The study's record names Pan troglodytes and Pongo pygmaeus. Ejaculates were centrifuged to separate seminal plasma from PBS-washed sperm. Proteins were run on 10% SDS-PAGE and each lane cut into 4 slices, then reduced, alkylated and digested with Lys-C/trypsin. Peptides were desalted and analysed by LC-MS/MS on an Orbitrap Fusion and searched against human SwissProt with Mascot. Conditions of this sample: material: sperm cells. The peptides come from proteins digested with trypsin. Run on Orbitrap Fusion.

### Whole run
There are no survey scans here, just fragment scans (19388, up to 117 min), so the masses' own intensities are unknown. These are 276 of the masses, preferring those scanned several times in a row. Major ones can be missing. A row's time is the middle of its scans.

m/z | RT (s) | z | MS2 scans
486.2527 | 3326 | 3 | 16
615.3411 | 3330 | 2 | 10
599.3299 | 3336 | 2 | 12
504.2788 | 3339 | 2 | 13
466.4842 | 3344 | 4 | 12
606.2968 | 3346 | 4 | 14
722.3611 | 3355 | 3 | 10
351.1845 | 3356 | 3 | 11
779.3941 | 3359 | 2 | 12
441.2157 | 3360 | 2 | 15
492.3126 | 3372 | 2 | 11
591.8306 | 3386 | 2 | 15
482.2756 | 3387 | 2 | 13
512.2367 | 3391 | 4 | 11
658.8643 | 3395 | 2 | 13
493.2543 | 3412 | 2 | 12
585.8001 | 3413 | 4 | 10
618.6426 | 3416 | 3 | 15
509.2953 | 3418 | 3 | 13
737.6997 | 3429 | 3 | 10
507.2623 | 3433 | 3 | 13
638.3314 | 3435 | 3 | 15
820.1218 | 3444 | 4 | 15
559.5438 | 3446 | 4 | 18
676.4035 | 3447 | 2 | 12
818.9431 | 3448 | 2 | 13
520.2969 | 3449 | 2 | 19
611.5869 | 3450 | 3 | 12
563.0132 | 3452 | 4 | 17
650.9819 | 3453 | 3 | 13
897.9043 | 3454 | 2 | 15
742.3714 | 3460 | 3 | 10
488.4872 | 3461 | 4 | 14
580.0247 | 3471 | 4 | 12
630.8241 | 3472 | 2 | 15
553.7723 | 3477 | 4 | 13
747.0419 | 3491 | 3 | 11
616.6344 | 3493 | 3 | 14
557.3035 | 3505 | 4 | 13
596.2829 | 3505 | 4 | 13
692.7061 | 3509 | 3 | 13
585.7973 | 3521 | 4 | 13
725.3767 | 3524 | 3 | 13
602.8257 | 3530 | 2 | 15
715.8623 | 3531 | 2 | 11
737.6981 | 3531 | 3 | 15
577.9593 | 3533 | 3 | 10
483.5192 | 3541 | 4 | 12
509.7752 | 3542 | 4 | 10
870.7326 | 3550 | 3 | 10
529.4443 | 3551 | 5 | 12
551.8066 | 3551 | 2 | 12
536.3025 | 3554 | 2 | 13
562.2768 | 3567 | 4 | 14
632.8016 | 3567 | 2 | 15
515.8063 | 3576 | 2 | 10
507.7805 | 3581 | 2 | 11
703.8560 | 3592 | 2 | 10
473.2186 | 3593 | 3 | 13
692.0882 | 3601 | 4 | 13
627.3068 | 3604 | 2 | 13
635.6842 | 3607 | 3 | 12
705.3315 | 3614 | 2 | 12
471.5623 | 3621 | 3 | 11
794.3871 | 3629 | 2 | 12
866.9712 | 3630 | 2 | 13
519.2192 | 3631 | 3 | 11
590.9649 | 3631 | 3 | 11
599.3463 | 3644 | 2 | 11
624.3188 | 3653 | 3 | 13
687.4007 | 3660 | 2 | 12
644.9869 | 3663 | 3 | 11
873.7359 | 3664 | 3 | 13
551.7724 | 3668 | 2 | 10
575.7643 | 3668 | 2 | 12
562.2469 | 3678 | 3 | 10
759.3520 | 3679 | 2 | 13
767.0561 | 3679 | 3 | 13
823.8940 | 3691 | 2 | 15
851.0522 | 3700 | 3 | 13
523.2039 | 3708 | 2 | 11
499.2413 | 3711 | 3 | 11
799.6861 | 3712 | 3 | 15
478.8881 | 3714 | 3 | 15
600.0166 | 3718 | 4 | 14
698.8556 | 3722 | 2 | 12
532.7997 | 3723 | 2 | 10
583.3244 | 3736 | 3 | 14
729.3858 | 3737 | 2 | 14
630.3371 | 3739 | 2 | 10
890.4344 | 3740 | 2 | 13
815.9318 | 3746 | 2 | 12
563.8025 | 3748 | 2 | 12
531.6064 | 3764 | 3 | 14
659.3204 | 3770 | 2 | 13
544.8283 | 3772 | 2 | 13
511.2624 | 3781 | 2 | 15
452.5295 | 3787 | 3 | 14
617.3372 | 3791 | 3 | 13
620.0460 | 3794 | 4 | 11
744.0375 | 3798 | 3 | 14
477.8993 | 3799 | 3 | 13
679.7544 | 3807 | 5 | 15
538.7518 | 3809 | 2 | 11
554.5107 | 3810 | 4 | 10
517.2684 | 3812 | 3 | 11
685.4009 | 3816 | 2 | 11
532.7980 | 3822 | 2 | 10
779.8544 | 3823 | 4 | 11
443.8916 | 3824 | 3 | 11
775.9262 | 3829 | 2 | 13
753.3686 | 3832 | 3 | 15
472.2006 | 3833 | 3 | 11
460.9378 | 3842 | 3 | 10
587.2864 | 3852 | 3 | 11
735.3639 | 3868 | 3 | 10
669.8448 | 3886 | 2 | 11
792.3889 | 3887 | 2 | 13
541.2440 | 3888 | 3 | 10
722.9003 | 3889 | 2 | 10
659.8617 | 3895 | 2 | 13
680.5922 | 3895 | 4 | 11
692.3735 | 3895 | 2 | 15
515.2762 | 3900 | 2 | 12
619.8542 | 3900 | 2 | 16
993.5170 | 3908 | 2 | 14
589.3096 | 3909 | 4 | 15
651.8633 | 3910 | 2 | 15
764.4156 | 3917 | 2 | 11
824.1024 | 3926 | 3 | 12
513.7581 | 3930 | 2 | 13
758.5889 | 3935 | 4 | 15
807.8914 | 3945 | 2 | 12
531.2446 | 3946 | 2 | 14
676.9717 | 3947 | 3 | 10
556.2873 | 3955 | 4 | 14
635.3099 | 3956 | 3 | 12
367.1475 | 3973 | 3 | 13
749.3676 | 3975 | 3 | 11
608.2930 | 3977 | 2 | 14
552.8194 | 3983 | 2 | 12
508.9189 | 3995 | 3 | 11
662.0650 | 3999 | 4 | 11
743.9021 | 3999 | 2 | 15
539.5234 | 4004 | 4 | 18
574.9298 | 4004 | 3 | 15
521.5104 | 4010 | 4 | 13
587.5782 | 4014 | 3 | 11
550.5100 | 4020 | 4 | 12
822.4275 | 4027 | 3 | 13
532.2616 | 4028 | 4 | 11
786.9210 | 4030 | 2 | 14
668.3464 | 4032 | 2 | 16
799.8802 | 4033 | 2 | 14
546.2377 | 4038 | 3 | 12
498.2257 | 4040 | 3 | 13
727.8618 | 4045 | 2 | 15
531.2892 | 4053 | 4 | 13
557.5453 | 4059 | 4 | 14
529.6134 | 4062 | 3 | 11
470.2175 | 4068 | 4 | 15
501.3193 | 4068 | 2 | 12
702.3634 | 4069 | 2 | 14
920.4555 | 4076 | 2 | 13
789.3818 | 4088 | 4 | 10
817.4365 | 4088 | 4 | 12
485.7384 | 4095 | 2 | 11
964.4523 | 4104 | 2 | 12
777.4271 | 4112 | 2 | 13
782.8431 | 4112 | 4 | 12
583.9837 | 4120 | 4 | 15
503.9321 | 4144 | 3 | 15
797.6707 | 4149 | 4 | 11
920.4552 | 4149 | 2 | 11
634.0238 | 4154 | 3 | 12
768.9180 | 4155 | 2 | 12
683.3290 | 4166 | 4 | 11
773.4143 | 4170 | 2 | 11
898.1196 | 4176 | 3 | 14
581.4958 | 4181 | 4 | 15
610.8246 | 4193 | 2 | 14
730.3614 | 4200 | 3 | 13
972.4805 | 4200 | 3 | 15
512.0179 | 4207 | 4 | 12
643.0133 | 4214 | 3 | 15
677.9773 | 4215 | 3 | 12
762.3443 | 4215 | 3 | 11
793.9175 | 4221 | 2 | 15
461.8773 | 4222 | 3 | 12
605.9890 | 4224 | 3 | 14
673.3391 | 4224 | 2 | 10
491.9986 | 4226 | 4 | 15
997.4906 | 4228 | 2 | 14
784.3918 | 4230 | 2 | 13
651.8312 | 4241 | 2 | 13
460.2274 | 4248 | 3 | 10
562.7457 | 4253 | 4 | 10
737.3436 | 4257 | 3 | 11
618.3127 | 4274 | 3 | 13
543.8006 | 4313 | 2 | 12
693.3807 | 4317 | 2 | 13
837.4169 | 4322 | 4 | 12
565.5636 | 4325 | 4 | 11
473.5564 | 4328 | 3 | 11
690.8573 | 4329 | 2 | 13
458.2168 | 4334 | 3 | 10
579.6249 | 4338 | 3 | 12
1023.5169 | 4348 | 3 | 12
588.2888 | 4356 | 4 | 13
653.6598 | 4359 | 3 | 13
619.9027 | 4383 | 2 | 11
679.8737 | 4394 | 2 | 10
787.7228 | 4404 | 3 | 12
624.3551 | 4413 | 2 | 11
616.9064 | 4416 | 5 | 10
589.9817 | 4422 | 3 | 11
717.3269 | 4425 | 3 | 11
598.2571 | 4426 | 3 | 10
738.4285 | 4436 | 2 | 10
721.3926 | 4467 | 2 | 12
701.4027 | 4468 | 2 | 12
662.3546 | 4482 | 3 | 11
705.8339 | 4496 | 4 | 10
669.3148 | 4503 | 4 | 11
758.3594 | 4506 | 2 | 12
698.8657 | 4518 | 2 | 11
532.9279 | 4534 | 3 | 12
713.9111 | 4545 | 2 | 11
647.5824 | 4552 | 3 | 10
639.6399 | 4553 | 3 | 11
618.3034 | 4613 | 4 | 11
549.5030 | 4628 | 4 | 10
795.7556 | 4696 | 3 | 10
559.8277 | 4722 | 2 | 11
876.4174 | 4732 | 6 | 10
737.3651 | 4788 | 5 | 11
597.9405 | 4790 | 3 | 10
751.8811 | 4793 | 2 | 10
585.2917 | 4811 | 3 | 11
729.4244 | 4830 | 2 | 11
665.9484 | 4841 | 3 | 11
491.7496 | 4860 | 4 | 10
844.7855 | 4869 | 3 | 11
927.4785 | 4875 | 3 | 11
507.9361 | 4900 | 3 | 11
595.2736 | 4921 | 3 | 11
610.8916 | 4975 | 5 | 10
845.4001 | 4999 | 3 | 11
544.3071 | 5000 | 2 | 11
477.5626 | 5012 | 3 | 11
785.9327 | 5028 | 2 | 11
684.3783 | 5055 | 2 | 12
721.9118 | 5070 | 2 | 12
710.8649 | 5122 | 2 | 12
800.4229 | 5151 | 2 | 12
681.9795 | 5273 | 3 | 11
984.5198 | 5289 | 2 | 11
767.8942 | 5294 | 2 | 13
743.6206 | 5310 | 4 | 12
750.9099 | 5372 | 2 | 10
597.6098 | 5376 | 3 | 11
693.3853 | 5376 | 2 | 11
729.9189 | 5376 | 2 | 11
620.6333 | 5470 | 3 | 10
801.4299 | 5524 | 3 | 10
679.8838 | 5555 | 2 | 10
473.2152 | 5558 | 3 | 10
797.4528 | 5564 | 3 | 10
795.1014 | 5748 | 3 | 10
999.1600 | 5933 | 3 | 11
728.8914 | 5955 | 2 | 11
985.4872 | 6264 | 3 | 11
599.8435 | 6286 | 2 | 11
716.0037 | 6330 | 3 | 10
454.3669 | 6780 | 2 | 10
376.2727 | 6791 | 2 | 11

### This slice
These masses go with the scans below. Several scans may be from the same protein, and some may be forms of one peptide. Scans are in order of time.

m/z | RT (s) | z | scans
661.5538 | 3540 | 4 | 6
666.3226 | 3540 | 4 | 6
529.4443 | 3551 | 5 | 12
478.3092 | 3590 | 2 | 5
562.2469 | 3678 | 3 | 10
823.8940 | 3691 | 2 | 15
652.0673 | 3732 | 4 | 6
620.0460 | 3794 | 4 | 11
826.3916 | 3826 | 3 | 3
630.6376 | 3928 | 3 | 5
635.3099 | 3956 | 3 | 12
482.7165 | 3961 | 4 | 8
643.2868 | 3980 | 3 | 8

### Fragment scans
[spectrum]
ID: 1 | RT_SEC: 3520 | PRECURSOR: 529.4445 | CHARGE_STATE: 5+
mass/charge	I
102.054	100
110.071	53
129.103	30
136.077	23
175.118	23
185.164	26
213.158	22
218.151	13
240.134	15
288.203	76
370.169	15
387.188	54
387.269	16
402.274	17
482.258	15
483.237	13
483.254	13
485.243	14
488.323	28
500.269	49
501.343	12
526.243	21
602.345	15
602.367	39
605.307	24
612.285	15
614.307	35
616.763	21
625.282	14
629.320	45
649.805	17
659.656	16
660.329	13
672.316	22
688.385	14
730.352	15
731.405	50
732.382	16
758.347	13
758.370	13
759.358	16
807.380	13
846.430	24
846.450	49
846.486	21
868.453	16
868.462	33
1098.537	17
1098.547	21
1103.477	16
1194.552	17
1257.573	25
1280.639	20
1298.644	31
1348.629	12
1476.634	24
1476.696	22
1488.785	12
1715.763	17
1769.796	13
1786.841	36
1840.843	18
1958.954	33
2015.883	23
Ranking:
* KEELEEVAHELAETEHENTVLR, carrying a calcium ion in place of two protons (+37.947 Da) at an undetermined site [90%]
From: Outer dense fiber protein 2 (G2HJV1)
Annotation: 175.118 is y1, 288.203 is y2, 387.269 is y3, 488.323 is y4, 602.367 is y5, 731.405 is y6, 868.462 is y7, 1098.547 is y9, 614.307 is y10++, 1298.644 is y11, 1715.763 is y14, 672.316 is y17+++, 387.188 is b3, 500.269 is b4, 629.320 is b5, 758.347 is b6, 616.763 is b10++, 605.307 is y10-H2O++, 1280.639 is y11-H2O, 1769.796 is y15-NH3, 240.134 is b2-H2O, 482.258 is b4-H2O, 483.237 is b4-NH3, 612.285 is b5-NH3, 185.164 is VL-CO internal, 213.158 is VL internal, 102.054 is immonium E, 110.071 is immonium H

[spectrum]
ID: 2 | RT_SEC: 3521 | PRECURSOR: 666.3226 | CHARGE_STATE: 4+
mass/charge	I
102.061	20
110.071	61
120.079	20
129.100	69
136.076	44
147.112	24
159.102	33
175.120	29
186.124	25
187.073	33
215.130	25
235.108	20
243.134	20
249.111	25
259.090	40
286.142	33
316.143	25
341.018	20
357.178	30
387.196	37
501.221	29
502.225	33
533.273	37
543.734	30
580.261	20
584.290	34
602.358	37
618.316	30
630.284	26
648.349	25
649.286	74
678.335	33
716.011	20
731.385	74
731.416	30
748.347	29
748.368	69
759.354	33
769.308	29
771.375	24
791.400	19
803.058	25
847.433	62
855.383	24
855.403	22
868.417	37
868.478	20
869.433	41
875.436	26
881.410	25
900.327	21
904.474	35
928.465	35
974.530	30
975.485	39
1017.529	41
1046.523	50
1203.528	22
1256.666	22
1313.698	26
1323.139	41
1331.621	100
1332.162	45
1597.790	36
Ranking:
* KEELEEVAHELAETE[Carbamidomethyl]HENTVLR [15%]
* KEELEEVAHELAE[Carbamidomethyl]TEHENTVLR [15%]
* KEELEEVAHELAETEH[Carbamidomethyl]ENTVLR [10%]
From: Outer dense fiber protein 2 (G2HJV1), if the peptide is right
Annotation (top candidate): 175.120 is y1, 602.358 is y5, 731.416 is y6, 868.478 is y7, 678.335 is y11++, 1597.790 is y13, 387.196 is b3, 928.465 is b8, 533.273 is b9++, 759.354 is b19+++, 110.071 is immonium H

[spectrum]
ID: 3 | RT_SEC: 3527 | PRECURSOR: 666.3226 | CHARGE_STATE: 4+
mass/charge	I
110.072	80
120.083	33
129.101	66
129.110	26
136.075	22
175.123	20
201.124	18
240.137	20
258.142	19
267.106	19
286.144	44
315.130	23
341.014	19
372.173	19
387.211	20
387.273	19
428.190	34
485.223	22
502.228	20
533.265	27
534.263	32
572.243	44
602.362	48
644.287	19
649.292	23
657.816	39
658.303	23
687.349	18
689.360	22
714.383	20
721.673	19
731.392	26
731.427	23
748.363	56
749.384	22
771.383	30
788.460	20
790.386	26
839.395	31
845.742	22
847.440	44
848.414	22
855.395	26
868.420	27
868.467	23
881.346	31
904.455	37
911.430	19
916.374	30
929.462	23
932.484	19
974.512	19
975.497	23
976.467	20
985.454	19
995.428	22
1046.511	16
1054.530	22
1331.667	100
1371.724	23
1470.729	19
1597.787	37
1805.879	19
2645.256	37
Ranking:
* KEELEEVAHELAETE[Carbamidomethyl]HENTVLR [30%]
From: Outer dense fiber protein 2 (G2HJV1), if the peptide is right
Annotation: 387.273 is y3, 602.362 is y5, 868.467 is y7, 1054.530 is y8, 1597.787 is y13, 1805.879 is y15, 721.673 is y18+++, 258.142 is b2, 533.265 is b9++, 714.383 is y6-NH3, 790.386 is y13-H2O++, 240.137 is b2-H2O, 911.430 is b8-NH3, 110.072 is immonium H

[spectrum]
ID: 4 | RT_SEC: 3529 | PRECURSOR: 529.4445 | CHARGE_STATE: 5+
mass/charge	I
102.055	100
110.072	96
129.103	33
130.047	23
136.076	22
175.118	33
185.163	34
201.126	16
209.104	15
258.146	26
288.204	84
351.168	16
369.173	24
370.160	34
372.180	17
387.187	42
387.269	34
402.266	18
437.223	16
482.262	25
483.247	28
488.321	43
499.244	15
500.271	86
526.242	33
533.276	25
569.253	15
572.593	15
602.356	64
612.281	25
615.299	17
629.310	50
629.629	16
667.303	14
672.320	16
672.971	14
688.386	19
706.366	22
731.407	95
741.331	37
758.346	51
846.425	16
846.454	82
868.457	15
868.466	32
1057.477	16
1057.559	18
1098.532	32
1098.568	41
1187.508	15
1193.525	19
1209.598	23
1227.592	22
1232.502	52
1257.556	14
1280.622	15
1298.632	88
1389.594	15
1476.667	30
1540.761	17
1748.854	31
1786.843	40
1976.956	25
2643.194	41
Ranking: no confident match

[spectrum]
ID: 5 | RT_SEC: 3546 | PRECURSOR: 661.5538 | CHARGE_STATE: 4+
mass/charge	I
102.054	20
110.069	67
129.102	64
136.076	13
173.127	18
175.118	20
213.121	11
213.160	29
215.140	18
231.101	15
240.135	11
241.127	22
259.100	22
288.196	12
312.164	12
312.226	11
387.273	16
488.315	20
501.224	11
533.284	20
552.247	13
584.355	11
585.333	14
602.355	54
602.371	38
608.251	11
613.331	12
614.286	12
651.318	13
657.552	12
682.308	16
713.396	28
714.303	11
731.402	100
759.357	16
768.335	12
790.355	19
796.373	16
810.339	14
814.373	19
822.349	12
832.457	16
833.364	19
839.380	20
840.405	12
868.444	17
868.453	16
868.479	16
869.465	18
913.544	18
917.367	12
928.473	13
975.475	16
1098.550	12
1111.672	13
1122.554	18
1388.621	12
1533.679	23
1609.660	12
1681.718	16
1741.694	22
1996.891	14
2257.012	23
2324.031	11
Ranking:
* KEELEEVAHELAETEHENTVLR, carrying a calcium ion in place of two protons (+37.947 Da) at an undetermined site [40%]
From: Outer dense fiber protein 2 (G2HJV1), if the peptide is right
Annotation: 175.118 is y1, 387.273 is y3, 488.315 is y4, 602.355 is y5, 731.402 is y6, 868.453 is y7, 1098.550 is y9, 2257.012 is y19, 552.247 is b9++, 584.355 is y5-H2O, 585.333 is y5-NH3, 713.396 is y6-H2O, 240.135 is b2-H2O, 608.251 is b10-NH3++, 102.054 is immonium E, 110.069 is immonium H

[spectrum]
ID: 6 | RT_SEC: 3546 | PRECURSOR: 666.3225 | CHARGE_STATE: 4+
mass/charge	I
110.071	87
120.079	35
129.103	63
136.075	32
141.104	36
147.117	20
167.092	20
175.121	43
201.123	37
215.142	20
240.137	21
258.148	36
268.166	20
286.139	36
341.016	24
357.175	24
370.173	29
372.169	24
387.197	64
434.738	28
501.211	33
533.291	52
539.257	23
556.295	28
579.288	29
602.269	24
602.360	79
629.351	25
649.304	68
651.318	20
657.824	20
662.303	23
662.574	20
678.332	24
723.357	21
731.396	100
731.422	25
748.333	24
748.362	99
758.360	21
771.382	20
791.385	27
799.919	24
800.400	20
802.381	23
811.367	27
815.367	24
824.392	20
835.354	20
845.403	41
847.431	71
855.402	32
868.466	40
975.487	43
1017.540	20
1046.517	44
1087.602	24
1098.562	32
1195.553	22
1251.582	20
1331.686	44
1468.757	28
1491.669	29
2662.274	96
Ranking:
* KEELEEVAHELAE[Carbamidomethyl]TEHENTVLR [25%]
* KEELEEVAH[Carbamidomethyl]ELAETEHENTVLR [10%]
From: Outer dense fiber protein 2 (G2HJV1), if the peptide is right
Annotation (top candidate): 175.121 is y1, 602.360 is y5, 731.396 is y6, 868.466 is y7, 434.738 is y7++, 1098.562 is y9, 678.332 is y11++, 1468.757 is y12, 802.381 is y20+++, 845.403 is y21+++, 258.148 is b2, 758.360 is b6, 240.137 is b2-H2O, 824.392 is b14-H2O++, 110.071 is immonium H

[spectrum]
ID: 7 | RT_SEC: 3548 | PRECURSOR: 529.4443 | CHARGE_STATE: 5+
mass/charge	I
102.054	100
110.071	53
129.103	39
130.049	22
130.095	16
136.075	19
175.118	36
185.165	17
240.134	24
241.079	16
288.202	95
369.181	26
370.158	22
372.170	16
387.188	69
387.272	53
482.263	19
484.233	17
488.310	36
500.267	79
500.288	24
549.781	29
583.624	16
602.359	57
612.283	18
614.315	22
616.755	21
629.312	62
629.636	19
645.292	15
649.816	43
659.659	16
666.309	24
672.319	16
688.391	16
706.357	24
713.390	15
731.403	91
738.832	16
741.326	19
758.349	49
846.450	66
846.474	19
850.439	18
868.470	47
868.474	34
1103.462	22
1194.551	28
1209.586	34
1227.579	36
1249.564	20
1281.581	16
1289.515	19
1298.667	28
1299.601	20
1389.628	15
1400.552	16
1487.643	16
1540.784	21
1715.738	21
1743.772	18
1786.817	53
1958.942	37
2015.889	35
Ranking: no peptide assigned

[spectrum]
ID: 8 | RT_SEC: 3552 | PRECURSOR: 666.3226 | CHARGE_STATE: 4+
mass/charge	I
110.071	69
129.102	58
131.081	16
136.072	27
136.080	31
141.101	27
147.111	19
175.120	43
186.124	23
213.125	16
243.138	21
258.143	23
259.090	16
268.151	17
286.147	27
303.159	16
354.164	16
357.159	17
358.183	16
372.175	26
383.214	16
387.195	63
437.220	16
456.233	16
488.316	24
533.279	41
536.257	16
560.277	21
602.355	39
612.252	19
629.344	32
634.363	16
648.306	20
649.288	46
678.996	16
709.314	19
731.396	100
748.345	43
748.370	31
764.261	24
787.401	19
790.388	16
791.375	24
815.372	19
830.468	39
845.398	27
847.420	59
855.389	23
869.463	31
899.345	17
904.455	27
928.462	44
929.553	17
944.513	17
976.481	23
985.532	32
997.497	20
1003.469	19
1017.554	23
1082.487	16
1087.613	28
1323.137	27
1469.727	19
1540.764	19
Ranking:
* KEELEEVAH[Carbamidomethyl]ELAETEHENTVLR [10%]
* KEELE[Carbamidomethyl]EVAHELAETEHENTVLR [5%]
* KEELEE[Carbamidomethyl]VAHELAETEHENTVLR [5%]
* KEE[Carbamidomethyl]LEEVAHELAETEHENTVLR [5%]
From: Outer dense fiber protein 2 (G2HJV1), if the peptide is right
Annotation (top candidate): 175.120 is y1, 488.316 is y4, 602.355 is y5, 731.396 is y6, 997.497 is y8, 1540.764 is y13, 845.398 is y21+++, 258.143 is b2, 387.195 is b3, 928.462 is b8, 354.164 is EEL-H2O internal, 372.175 is EEL internal, 110.071 is immonium H

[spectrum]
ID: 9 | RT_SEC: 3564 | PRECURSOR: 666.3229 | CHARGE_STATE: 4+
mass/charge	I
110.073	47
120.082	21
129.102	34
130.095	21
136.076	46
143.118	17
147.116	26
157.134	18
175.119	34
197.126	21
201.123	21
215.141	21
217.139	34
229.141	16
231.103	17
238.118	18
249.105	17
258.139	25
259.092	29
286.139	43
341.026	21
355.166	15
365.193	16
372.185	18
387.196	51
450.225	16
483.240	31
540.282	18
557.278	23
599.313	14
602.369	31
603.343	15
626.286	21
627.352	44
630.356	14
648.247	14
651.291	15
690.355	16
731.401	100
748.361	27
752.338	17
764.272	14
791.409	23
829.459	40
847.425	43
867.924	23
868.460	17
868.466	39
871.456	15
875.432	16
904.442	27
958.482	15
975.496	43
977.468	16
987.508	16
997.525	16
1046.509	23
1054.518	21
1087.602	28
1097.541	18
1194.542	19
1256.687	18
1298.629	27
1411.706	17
Ranking:
* KEELEEVAH[Carbamidomethyl]ELAETEHENTVLR [30%]
* KEELEEVAHE[Carbamidomethyl]LAETEHENTVLR [5%]
From: Outer dense fiber protein 2 (G2HJV1), if the peptide is right
Annotation (top candidate): 175.119 is y1, 602.369 is y5, 731.401 is y6, 868.466 is y7, 997.525 is y8, 1298.629 is y11, 1411.706 is y12, 867.924 is y14++, 626.286 is b10++, 483.240 is b4-NH3, 365.193 is VAH[Carbamidomethyl] internal, 110.073 is immonium H

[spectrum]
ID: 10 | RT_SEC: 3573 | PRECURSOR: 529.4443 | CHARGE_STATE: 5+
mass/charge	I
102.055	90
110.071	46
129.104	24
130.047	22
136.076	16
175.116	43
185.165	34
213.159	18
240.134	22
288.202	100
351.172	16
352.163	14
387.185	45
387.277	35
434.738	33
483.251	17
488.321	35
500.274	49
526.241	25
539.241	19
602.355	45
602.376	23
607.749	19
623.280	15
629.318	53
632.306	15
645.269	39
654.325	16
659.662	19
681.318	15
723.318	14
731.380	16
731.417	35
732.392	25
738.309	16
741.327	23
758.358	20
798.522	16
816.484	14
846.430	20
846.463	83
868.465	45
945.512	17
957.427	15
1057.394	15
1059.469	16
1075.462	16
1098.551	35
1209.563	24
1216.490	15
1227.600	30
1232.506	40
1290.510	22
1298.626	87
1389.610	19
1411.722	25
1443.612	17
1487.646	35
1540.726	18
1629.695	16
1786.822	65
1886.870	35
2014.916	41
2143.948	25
Same precursor as scan 1. Shared peaks include scan 1's y2, y3, y4, y5, y6, y7, y9 and y11.
Ranking:
* KEELEEVAHELAETEHENTVLR + a calcium ion in place of two protons (+37.947 Da) (site open) [90%]
From: Outer dense fiber protein 2 (G2HJV1)
Annotation: 175.116 is y1, 288.202 is y2, 387.277 is y3, 488.321 is y4, 602.355 is y5, 731.417 is y6, 868.465 is y7, 434.738 is y7++, 1098.551 is y9, 1227.600 is y10, 1298.626 is y11, 1411.722 is y12, 1786.822 is y15, 2014.916 is y17, 2143.948 is y18, 387.185 is b3, 500.274 is b4, 629.318 is b5, 758.358 is b6, 1232.506 is b10, 1209.563 is y10-H2O, 240.134 is b2-H2O, 483.251 is b4-NH3, 741.327 is b6-NH3, 607.749 is b10-H2O++, 1629.695 is b14-NH3, 185.165 is VL-CO internal, 213.159 is VL internal, 102.055 is immonium E, 110.071 is immonium H

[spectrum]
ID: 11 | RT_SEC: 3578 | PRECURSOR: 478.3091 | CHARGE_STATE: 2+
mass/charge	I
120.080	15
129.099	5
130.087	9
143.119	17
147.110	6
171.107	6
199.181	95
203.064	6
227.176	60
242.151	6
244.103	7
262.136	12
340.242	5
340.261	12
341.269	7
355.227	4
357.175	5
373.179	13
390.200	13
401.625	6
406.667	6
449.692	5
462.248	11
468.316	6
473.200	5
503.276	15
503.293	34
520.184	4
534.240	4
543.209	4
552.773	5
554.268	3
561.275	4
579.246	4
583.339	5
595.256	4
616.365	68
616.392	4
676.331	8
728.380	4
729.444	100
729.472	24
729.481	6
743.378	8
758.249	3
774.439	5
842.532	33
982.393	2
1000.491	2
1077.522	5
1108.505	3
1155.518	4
Ranking:
* LLLLLQDK [99%]
From: Outer dense fiber protein 2 (G2HJV1)
Annotation: 147.110 is y1, 262.136 is y2, 390.200 is y3, 503.276 is y4, 616.365 is y5, 729.444 is y6, 842.532 is y7, 227.176 is b2, 340.261 is b3, 130.087 is y1-NH3, 373.179 is y3-NH3, 199.181 is a2, 242.151 is LQ internal, 357.175 is LQD internal, 468.316 is LLLQ internal

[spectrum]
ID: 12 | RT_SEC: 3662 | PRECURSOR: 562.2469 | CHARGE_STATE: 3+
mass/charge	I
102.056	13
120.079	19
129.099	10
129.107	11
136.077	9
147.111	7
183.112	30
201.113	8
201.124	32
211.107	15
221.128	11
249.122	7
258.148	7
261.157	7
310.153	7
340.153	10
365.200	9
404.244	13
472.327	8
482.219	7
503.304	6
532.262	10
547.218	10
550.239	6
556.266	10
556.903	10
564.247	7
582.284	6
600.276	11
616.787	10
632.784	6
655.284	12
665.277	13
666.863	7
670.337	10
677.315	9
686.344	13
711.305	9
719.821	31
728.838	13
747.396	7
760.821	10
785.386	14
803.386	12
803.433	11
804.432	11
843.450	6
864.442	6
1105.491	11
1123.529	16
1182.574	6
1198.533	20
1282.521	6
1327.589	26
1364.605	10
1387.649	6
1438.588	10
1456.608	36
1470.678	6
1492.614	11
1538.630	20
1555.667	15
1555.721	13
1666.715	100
Ranking:
* EVEELLQEIQC[Carbamidomethyl]EK with a calcium ion in place of two protons (+37.947 Da) (unlocalised) [90%]
From: Outer dense fiber protein 2 (G2HJV1)
Annotation: 147.111 is y1, 564.247 is y4, 677.315 is y5, 1198.533 is y9, 1327.589 is y10, 1456.608 is y11, 1555.721 is y12, 600.276 is b5, 1538.630 is b12, 129.099 is y1-H2O, 258.148 is y2-H2O, 547.218 is y4-NH3, 655.284 is y10-H2O++, 1438.588 is y11-H2O, 719.821 is y11-H2O++, 211.107 is b2-H2O, 340.153 is b3-H2O, 582.284 is b5-H2O, 102.056 is a1, 201.124 is a2

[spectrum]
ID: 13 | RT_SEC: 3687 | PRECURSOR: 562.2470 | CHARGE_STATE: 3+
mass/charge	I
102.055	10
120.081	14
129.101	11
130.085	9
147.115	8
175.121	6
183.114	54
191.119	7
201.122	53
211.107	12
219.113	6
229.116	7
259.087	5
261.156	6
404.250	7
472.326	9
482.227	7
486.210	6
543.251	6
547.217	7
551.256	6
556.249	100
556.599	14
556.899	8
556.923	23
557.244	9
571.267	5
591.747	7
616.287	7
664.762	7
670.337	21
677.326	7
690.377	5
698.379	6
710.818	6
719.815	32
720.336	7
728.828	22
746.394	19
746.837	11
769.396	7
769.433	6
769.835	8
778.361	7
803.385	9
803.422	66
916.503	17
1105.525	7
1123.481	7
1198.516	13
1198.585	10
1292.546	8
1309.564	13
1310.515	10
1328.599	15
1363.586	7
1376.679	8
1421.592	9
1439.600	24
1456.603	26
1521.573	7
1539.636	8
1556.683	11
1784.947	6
Ranking: not identified

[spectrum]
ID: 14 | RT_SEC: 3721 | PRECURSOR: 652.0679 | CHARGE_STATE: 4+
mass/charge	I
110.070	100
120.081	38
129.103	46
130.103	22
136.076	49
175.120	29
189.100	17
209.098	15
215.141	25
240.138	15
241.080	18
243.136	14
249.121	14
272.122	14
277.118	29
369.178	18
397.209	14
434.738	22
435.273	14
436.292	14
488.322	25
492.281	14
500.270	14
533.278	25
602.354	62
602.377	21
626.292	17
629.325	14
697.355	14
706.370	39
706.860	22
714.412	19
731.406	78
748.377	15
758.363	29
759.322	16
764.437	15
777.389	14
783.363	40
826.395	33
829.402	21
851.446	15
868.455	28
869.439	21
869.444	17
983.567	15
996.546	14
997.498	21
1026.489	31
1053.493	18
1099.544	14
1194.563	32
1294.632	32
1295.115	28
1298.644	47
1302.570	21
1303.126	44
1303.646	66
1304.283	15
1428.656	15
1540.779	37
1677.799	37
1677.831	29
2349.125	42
Compared with scan 10, the neutral mass is about 37.94 Da lighter. Recurring here: scan 10's b6, y1, y4, y5, y6, y7, y7++ and y11. Moved by the same mass: that scan's b10 to 1194.563.
Ranking:
* KEELEEVAHELAETEHENTVLR [99%]
From: Outer dense fiber protein 2 (G2HJV1)
Annotation: 175.120 is y1, 488.322 is y4, 602.354 is y5, 731.406 is y6, 868.455 is y7, 434.738 is y7++, 997.498 is y8, 1298.644 is y11, 706.370 is y12++, 1540.779 is y13, 1677.831 is y14, 1053.493 is y18++, 826.395 is y21+++, 500.270 is b4, 629.325 is b5, 758.363 is b6, 1194.563 is b10, 851.446 is y7-NH3, 697.355 is y12-H2O++, 240.138 is b2-H2O, 369.178 is b3-H2O, 215.141 is EL-CO internal, 243.136 is EL internal, 110.070 is immonium H

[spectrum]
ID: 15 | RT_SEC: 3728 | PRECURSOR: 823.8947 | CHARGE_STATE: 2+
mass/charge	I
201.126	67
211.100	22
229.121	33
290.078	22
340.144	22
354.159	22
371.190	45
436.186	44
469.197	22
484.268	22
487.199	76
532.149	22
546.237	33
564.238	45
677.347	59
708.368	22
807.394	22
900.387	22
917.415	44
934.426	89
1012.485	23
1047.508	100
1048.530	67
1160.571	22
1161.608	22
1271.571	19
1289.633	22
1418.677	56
Against scan 12, this peptide measures about 37.94 Da lighter. Recurring here: that scan's y4. Shifted by that mass: scan 12's y10 to 1289.633, y11 to 1418.677.
Ranking:
* EVEELLQEIQC[Carbamidomethyl]EK [99%]
From: Outer dense fiber protein 2 (G2HJV1)
Annotation: 436.186 is y3, 564.238 is y4, 934.426 is y7, 1047.508 is y8, 1289.633 is y10, 1418.677 is y11, 229.121 is b2, 487.199 is b4, 546.237 is y4-H2O, 340.144 is b3-H2O, 469.197 is b4-H2O, 201.126 is a2, 290.078 is C[Carbamidomethyl]E internal, 371.190 is LQE internal

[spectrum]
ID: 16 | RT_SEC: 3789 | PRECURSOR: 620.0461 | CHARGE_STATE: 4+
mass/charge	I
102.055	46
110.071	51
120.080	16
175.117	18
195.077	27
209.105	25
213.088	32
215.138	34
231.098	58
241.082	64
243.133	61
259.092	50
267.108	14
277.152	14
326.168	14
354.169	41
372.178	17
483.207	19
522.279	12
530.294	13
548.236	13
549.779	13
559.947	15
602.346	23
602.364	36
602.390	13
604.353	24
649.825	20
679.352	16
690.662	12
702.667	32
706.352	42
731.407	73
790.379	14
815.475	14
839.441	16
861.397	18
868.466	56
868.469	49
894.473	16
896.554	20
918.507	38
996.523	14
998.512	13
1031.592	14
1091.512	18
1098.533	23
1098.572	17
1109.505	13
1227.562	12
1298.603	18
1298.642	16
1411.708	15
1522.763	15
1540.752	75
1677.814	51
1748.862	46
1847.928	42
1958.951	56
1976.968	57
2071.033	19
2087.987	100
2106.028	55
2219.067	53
Compared with scan 14, the neutral mass is about 128.09 Da lighter. The peaks in common include scan 14's y1, y5, y6, y7, y11, y13 and y14. Moved by the same mass: that scan's b4 to 372.178 (b3 here).
Ranking:
* EELEEVAHELAETEHENTVLR [99%]
From: Outer dense fiber protein 2 (G2HJV1)
Annotation: 175.117 is y1, 602.364 is y5, 731.407 is y6, 868.466 is y7, 1098.572 is y9, 549.779 is y9++, 1298.642 is y11, 649.825 is y11++, 1411.708 is y12, 706.352 is y12++, 1540.752 is y13, 1677.814 is y14, 559.947 is y14+++, 1748.862 is y15, 1847.928 is y16, 1976.968 is y17, 2106.028 is y18, 702.667 is y18+++, 2219.067 is y19, 259.092 is b2, 372.178 is b3, 1522.763 is y13-H2O, 1958.951 is y17-H2O, 2087.987 is y18-H2O, 241.082 is b2-H2O, 354.169 is b3-H2O, 483.207 is b4-H2O, 102.055 is a1, 231.098 is a2, 209.105 is AH internal, 215.138 is EL-CO internal, 243.133 is EL internal, 267.108 is HE internal, 110.071 is immonium H

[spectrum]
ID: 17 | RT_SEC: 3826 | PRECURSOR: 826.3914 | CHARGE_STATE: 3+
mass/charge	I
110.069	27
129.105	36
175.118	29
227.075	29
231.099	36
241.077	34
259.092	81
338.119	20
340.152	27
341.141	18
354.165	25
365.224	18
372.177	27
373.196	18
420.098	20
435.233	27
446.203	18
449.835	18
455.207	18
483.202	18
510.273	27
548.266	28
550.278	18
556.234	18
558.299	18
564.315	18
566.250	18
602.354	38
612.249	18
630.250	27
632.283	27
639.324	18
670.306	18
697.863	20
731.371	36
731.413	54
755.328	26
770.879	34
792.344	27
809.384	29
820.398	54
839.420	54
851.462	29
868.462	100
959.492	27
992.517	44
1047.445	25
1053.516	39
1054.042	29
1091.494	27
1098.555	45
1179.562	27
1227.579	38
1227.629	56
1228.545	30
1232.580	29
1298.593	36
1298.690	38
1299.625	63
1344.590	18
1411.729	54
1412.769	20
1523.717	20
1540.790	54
The same neutral mass as scan 16, in a different charge state. Shared peaks include scan 16's b2, b3, y1, y5, y6, y7, y9 and y12.
Ranking:
* EELEEVAHELAETEHENTVLR [99%]
From: Outer dense fiber protein 2 (G2HJV1)
Annotation: 175.118 is y1, 602.354 is y5, 731.413 is y6, 868.462 is y7, 1098.555 is y9, 1227.579 is y10, 1411.729 is y12, 1540.790 is y13, 770.879 is y13++, 839.420 is y14++, 1053.516 is y18++, 259.092 is b2, 372.177 is b3, 630.250 is b5, 1179.562 is b10, 697.863 is y12-NH3++, 1523.717 is y13-NH3, 354.165 is b3-H2O, 483.202 is b4-H2O, 612.249 is b5-H2O, 1232.580 is b11-H2O, 231.099 is a2, 820.398 is parent-H2O+++, 110.069 is immonium H

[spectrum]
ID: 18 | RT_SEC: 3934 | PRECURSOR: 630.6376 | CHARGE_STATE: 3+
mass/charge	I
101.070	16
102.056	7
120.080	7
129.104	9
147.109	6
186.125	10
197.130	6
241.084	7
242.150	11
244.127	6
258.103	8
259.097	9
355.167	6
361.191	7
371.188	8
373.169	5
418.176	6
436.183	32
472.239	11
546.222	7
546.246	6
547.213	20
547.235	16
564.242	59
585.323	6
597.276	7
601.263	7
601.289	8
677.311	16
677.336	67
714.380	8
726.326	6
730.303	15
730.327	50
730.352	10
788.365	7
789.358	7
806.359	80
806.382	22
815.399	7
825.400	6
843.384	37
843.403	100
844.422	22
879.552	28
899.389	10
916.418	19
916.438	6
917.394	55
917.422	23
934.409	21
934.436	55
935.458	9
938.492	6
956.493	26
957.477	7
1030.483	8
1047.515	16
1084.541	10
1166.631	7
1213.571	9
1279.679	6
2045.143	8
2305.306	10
Compared with scan 15, the neutral mass is about 243.12 Da heavier. The peaks in common include scan 15's y3, y4, y7 and y8. Moved by the same mass: that scan's b2 to 472.239 (b4 here), b4 to 730.327 (b6 here).
Ranking:
* DKEVEELLQEIQC[Carbamidomethyl]EK [99%]
From: Outer dense fiber protein 2 (G2HJV1)
Annotation: 436.183 is y3, 564.242 is y4, 677.336 is y5, 806.382 is y6, 934.436 is y7, 1047.515 is y8, 244.127 is b2, 373.169 is b3, 472.239 is b4, 601.289 is b5, 730.327 is b6, 843.403 is b7, 956.493 is b8, 1084.541 is b9, 1213.571 is b10, 418.176 is y3-H2O, 547.213 is y4-NH3, 788.365 is y6-H2O, 789.358 is y6-NH3, 916.418 is y7-H2O, 917.394 is y7-NH3, 1030.483 is y8-NH3, 815.399 is y13-NH3++, 355.167 is b3-H2O, 825.400 is b7-H2O, 938.492 is b8-H2O, 242.150 is LQ internal, 101.070 is immonium Q, 102.056 is immonium E

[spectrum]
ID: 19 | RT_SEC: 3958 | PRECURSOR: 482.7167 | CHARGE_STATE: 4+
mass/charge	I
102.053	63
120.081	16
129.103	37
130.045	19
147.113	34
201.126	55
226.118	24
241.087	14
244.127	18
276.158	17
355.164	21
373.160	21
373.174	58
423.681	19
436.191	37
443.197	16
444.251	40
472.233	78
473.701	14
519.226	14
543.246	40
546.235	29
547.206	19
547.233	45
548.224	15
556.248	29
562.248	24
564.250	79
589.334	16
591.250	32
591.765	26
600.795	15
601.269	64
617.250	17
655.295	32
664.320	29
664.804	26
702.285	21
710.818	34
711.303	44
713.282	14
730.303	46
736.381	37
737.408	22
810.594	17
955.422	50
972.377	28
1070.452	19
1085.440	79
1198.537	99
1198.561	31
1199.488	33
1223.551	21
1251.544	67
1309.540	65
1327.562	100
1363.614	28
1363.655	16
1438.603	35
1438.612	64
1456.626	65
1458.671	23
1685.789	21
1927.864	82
Against scan 18, this peptide measures about 37.95 Da heavier. The peaks in common include that scan's b2, b3, b4, y3 and y4. Shifted by that mass: that scan's b10 to 1251.544, y7 to 972.377, y8 to 1085.440.
Ranking:
* DKEVEELLQEIQC[Carbamidomethyl]EK plus a calcium ion in place of two protons (+37.947 Da), site not determined [90%]
From: Outer dense fiber protein 2 (G2HJV1)
Annotation: 147.113 is y1, 276.158 is y2, 436.191 is y3, 564.250 is y4, 972.377 is y7, 1085.440 is y8, 1198.537 is y9, 1327.562 is y10, 1456.626 is y11, 244.127 is b2, 373.174 is b3, 472.233 is b4, 1251.544 is b10, 129.103 is y1-H2O, 546.235 is y4-H2O, 655.295 is y10-H2O++, 1438.612 is y11-H2O, 226.118 is b2-H2O, 355.164 is b3-H2O, 1223.551 is a10, 1927.864 is parent

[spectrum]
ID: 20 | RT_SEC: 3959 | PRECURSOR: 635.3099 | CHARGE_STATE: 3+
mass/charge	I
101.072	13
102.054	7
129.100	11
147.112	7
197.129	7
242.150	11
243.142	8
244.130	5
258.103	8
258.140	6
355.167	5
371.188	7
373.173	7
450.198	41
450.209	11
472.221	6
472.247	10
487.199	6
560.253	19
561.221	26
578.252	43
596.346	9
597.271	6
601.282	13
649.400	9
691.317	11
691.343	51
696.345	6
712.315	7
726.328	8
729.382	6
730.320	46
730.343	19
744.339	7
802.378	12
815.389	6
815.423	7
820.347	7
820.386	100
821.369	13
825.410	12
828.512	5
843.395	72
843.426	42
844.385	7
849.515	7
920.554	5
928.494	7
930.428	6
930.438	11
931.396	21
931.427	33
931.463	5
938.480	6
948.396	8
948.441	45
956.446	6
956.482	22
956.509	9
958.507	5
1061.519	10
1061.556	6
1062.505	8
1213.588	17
Compared with scan 18, this peptide measures about 14.02 Da heavier. The peaks in common include that scan's b2, b3, b4, b5, b6, b7, b8 and b10. Shifted by that mass: scan 18's y3 to 450.198, y4 to 578.252, y5 to 691.343, y6 to 820.386, y7 to 948.441.
Ranking:
* DKEVEELLQEIQC[Carbamidomethyl]E[Methyl]K [90%]
From: Outer dense fiber protein 2 (G2HJV1)
Annotation: 147.112 is y1, 450.198 is y3, 578.252 is y4, 691.343 is y5, 820.386 is y6, 948.441 is y7, 1061.519 is y8, 244.130 is b2, 373.173 is b3, 472.247 is b4, 601.282 is b5, 730.320 is b6, 843.395 is b7, 956.482 is b8, 1213.588 is b10, 560.253 is y4-H2O, 802.378 is y6-H2O, 930.438 is y7-H2O, 931.427 is y7-NH3, 355.167 is b3-H2O, 712.315 is b6-H2O, 825.410 is b7-H2O, 938.480 is b8-H2O, 928.494 is a8, 242.150 is LQ internal, 371.188 is LQE internal, 487.199 is EVEE internal, 101.072 is immonium Q, 102.054 is immonium E

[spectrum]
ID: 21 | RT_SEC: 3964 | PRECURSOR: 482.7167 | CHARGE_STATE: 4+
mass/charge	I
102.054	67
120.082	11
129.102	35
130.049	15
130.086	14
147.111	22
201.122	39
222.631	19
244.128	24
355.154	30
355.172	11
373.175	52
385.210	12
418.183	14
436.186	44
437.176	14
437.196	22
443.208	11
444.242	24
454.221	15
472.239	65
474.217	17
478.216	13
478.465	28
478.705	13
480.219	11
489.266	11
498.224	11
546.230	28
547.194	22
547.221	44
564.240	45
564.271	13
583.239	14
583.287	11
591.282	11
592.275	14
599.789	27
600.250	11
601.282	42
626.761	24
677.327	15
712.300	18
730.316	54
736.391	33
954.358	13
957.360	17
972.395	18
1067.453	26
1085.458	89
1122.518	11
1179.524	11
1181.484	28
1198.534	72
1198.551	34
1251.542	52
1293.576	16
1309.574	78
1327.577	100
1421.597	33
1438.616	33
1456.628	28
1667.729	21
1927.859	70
The same precursor as scan 19 and at about the same time. Recurring here: that scan's b10, y1, y3, y4, y8, y9, y10 and y11.
Ranking:
* DKEVEELLQEIQC[Carbamidomethyl]EK, carrying a calcium ion in place of two protons (+37.947 Da) at an undetermined site [90%]
From: Outer dense fiber protein 2 (G2HJV1)
Annotation: 147.111 is y1, 436.186 is y3, 564.240 is y4, 677.327 is y5, 1085.458 is y8, 1198.551 is y9, 1327.577 is y10, 1456.628 is y11, 244.128 is b2, 373.175 is b3, 472.239 is b4, 601.282 is b5, 730.316 is b6, 1251.542 is b10, 129.102 is y1-H2O, 130.086 is y1-NH3, 546.230 is y4-H2O, 547.221 is y4-NH3, 954.358 is y7-H2O, 1067.453 is y8-H2O, 1309.574 is y10-H2O, 1438.616 is y11-H2O, 1667.729 is y13-NH3, 444.242 is a4, 478.216 is parent-H2O++++, 478.465 is parent-NH3++++, 1927.859 is parent, 102.054 is immonium E

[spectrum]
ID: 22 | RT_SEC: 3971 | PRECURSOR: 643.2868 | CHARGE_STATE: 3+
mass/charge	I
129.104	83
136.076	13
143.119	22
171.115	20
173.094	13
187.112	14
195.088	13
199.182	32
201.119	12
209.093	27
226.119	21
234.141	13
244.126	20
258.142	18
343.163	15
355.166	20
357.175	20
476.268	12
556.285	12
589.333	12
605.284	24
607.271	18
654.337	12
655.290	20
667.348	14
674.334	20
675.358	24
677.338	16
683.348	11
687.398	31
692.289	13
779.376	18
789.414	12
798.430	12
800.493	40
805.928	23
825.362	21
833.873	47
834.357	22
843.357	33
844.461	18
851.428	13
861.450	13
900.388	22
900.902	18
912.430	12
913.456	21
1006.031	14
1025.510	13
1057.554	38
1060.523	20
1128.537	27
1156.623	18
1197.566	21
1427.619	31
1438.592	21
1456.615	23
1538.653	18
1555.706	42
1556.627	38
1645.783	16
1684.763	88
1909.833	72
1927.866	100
Ranking: no peptide assigned

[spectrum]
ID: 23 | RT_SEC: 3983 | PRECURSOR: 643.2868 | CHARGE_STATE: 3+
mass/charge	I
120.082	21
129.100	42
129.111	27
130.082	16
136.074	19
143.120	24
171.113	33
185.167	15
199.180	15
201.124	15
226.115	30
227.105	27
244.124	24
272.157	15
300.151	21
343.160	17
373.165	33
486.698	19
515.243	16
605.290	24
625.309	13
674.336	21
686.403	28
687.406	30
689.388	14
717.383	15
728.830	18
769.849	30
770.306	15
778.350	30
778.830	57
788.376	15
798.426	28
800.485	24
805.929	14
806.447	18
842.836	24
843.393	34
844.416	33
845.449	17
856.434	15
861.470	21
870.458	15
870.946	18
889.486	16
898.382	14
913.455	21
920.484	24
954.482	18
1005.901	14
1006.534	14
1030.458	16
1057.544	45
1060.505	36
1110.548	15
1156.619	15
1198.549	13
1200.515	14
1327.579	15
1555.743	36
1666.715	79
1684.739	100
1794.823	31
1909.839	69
The same neutral mass as scan 19, in a different charge state and at about the same time. Recurring here: that scan's b3, y9 and y10.
Ranking:
* DKEVEELLQEIQC[Carbamidomethyl]EK, carrying a calcium ion in place of two protons (+37.947 Da) at an undetermined site [90%]
From: Outer dense fiber protein 2 (G2HJV1)
Annotation: 486.698 is y7++, 1198.549 is y9, 1327.579 is y10, 728.830 is y11++, 778.350 is y12++, 1684.739 is y13, 373.165 is b3, 843.393 is b7, 769.849 is y12-NH3++, 1666.715 is y13-H2O, 1794.823 is y14-H2O, 226.115 is b2-H2O, 227.105 is b2-NH3

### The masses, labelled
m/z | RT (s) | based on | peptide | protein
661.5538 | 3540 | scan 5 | KEELEEVAHELAETEHENTVLR and a calcium ion in place of two protons (+37.947 Da), position not fixed by the fragments (only a guess) | Outer dense fiber protein 2 (G2HJV1), if the peptide is right
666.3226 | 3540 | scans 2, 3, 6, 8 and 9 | KEELEEVAHELAETE[Carbamidomethyl]HENTVLR (only a guess) | Outer dense fiber protein 2 (G2HJV1), if the peptide is right
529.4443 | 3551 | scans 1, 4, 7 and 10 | KEELEEVAHELAETEHENTVLR plus a calcium ion in place of two protons (+37.947 Da), site not determined | Outer dense fiber protein 2 (G2HJV1)
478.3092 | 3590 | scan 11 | LLLLLQDK | Outer dense fiber protein 2 (G2HJV1)
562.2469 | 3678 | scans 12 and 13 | EVEELLQEIQC[Carbamidomethyl]EK and a calcium ion in place of two protons (+37.947 Da), position not fixed by the fragments | Outer dense fiber protein 2 (G2HJV1)
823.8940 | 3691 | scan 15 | EVEELLQEIQC[Carbamidomethyl]EK | Outer dense fiber protein 2 (G2HJV1)
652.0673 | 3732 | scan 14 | KEELEEVAHELAETEHENTVLR | Outer dense fiber protein 2 (G2HJV1)
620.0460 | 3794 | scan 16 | EELEEVAHELAETEHENTVLR | Outer dense fiber protein 2 (G2HJV1)
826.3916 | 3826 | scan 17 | EELEEVAHELAETEHENTVLR | Outer dense fiber protein 2 (G2HJV1)
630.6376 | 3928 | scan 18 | DKEVEELLQEIQC[Carbamidomethyl]EK | Outer dense fiber protein 2 (G2HJV1)
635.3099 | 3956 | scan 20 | DKEVEELLQEIQC[Carbamidomethyl]E[Methyl]K | Outer dense fiber protein 2 (G2HJV1)
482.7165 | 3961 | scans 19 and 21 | DKEVEELLQEIQC[Carbamidomethyl]EK + a calcium ion in place of two protons (+37.947 Da) (site open) | Outer dense fiber protein 2 (G2HJV1)
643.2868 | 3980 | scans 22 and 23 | DKEVEELLQEIQC[Carbamidomethyl]EK + a calcium ion in place of two protons (+37.947 Da) (site open) | Outer dense fiber protein 2 (G2HJV1)

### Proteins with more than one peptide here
- Scans 1, 10, 11, 12, 14, 15, 16, 17, 18, 19, 20, 21 and 23: 5 peptides of Outer dense fiber protein 2 (G2HJV1). These scans cover residues 140-161 and 288-310 of its 638 residues. Scans 2, 3, 5, 6, 8 and 9 may belong here too.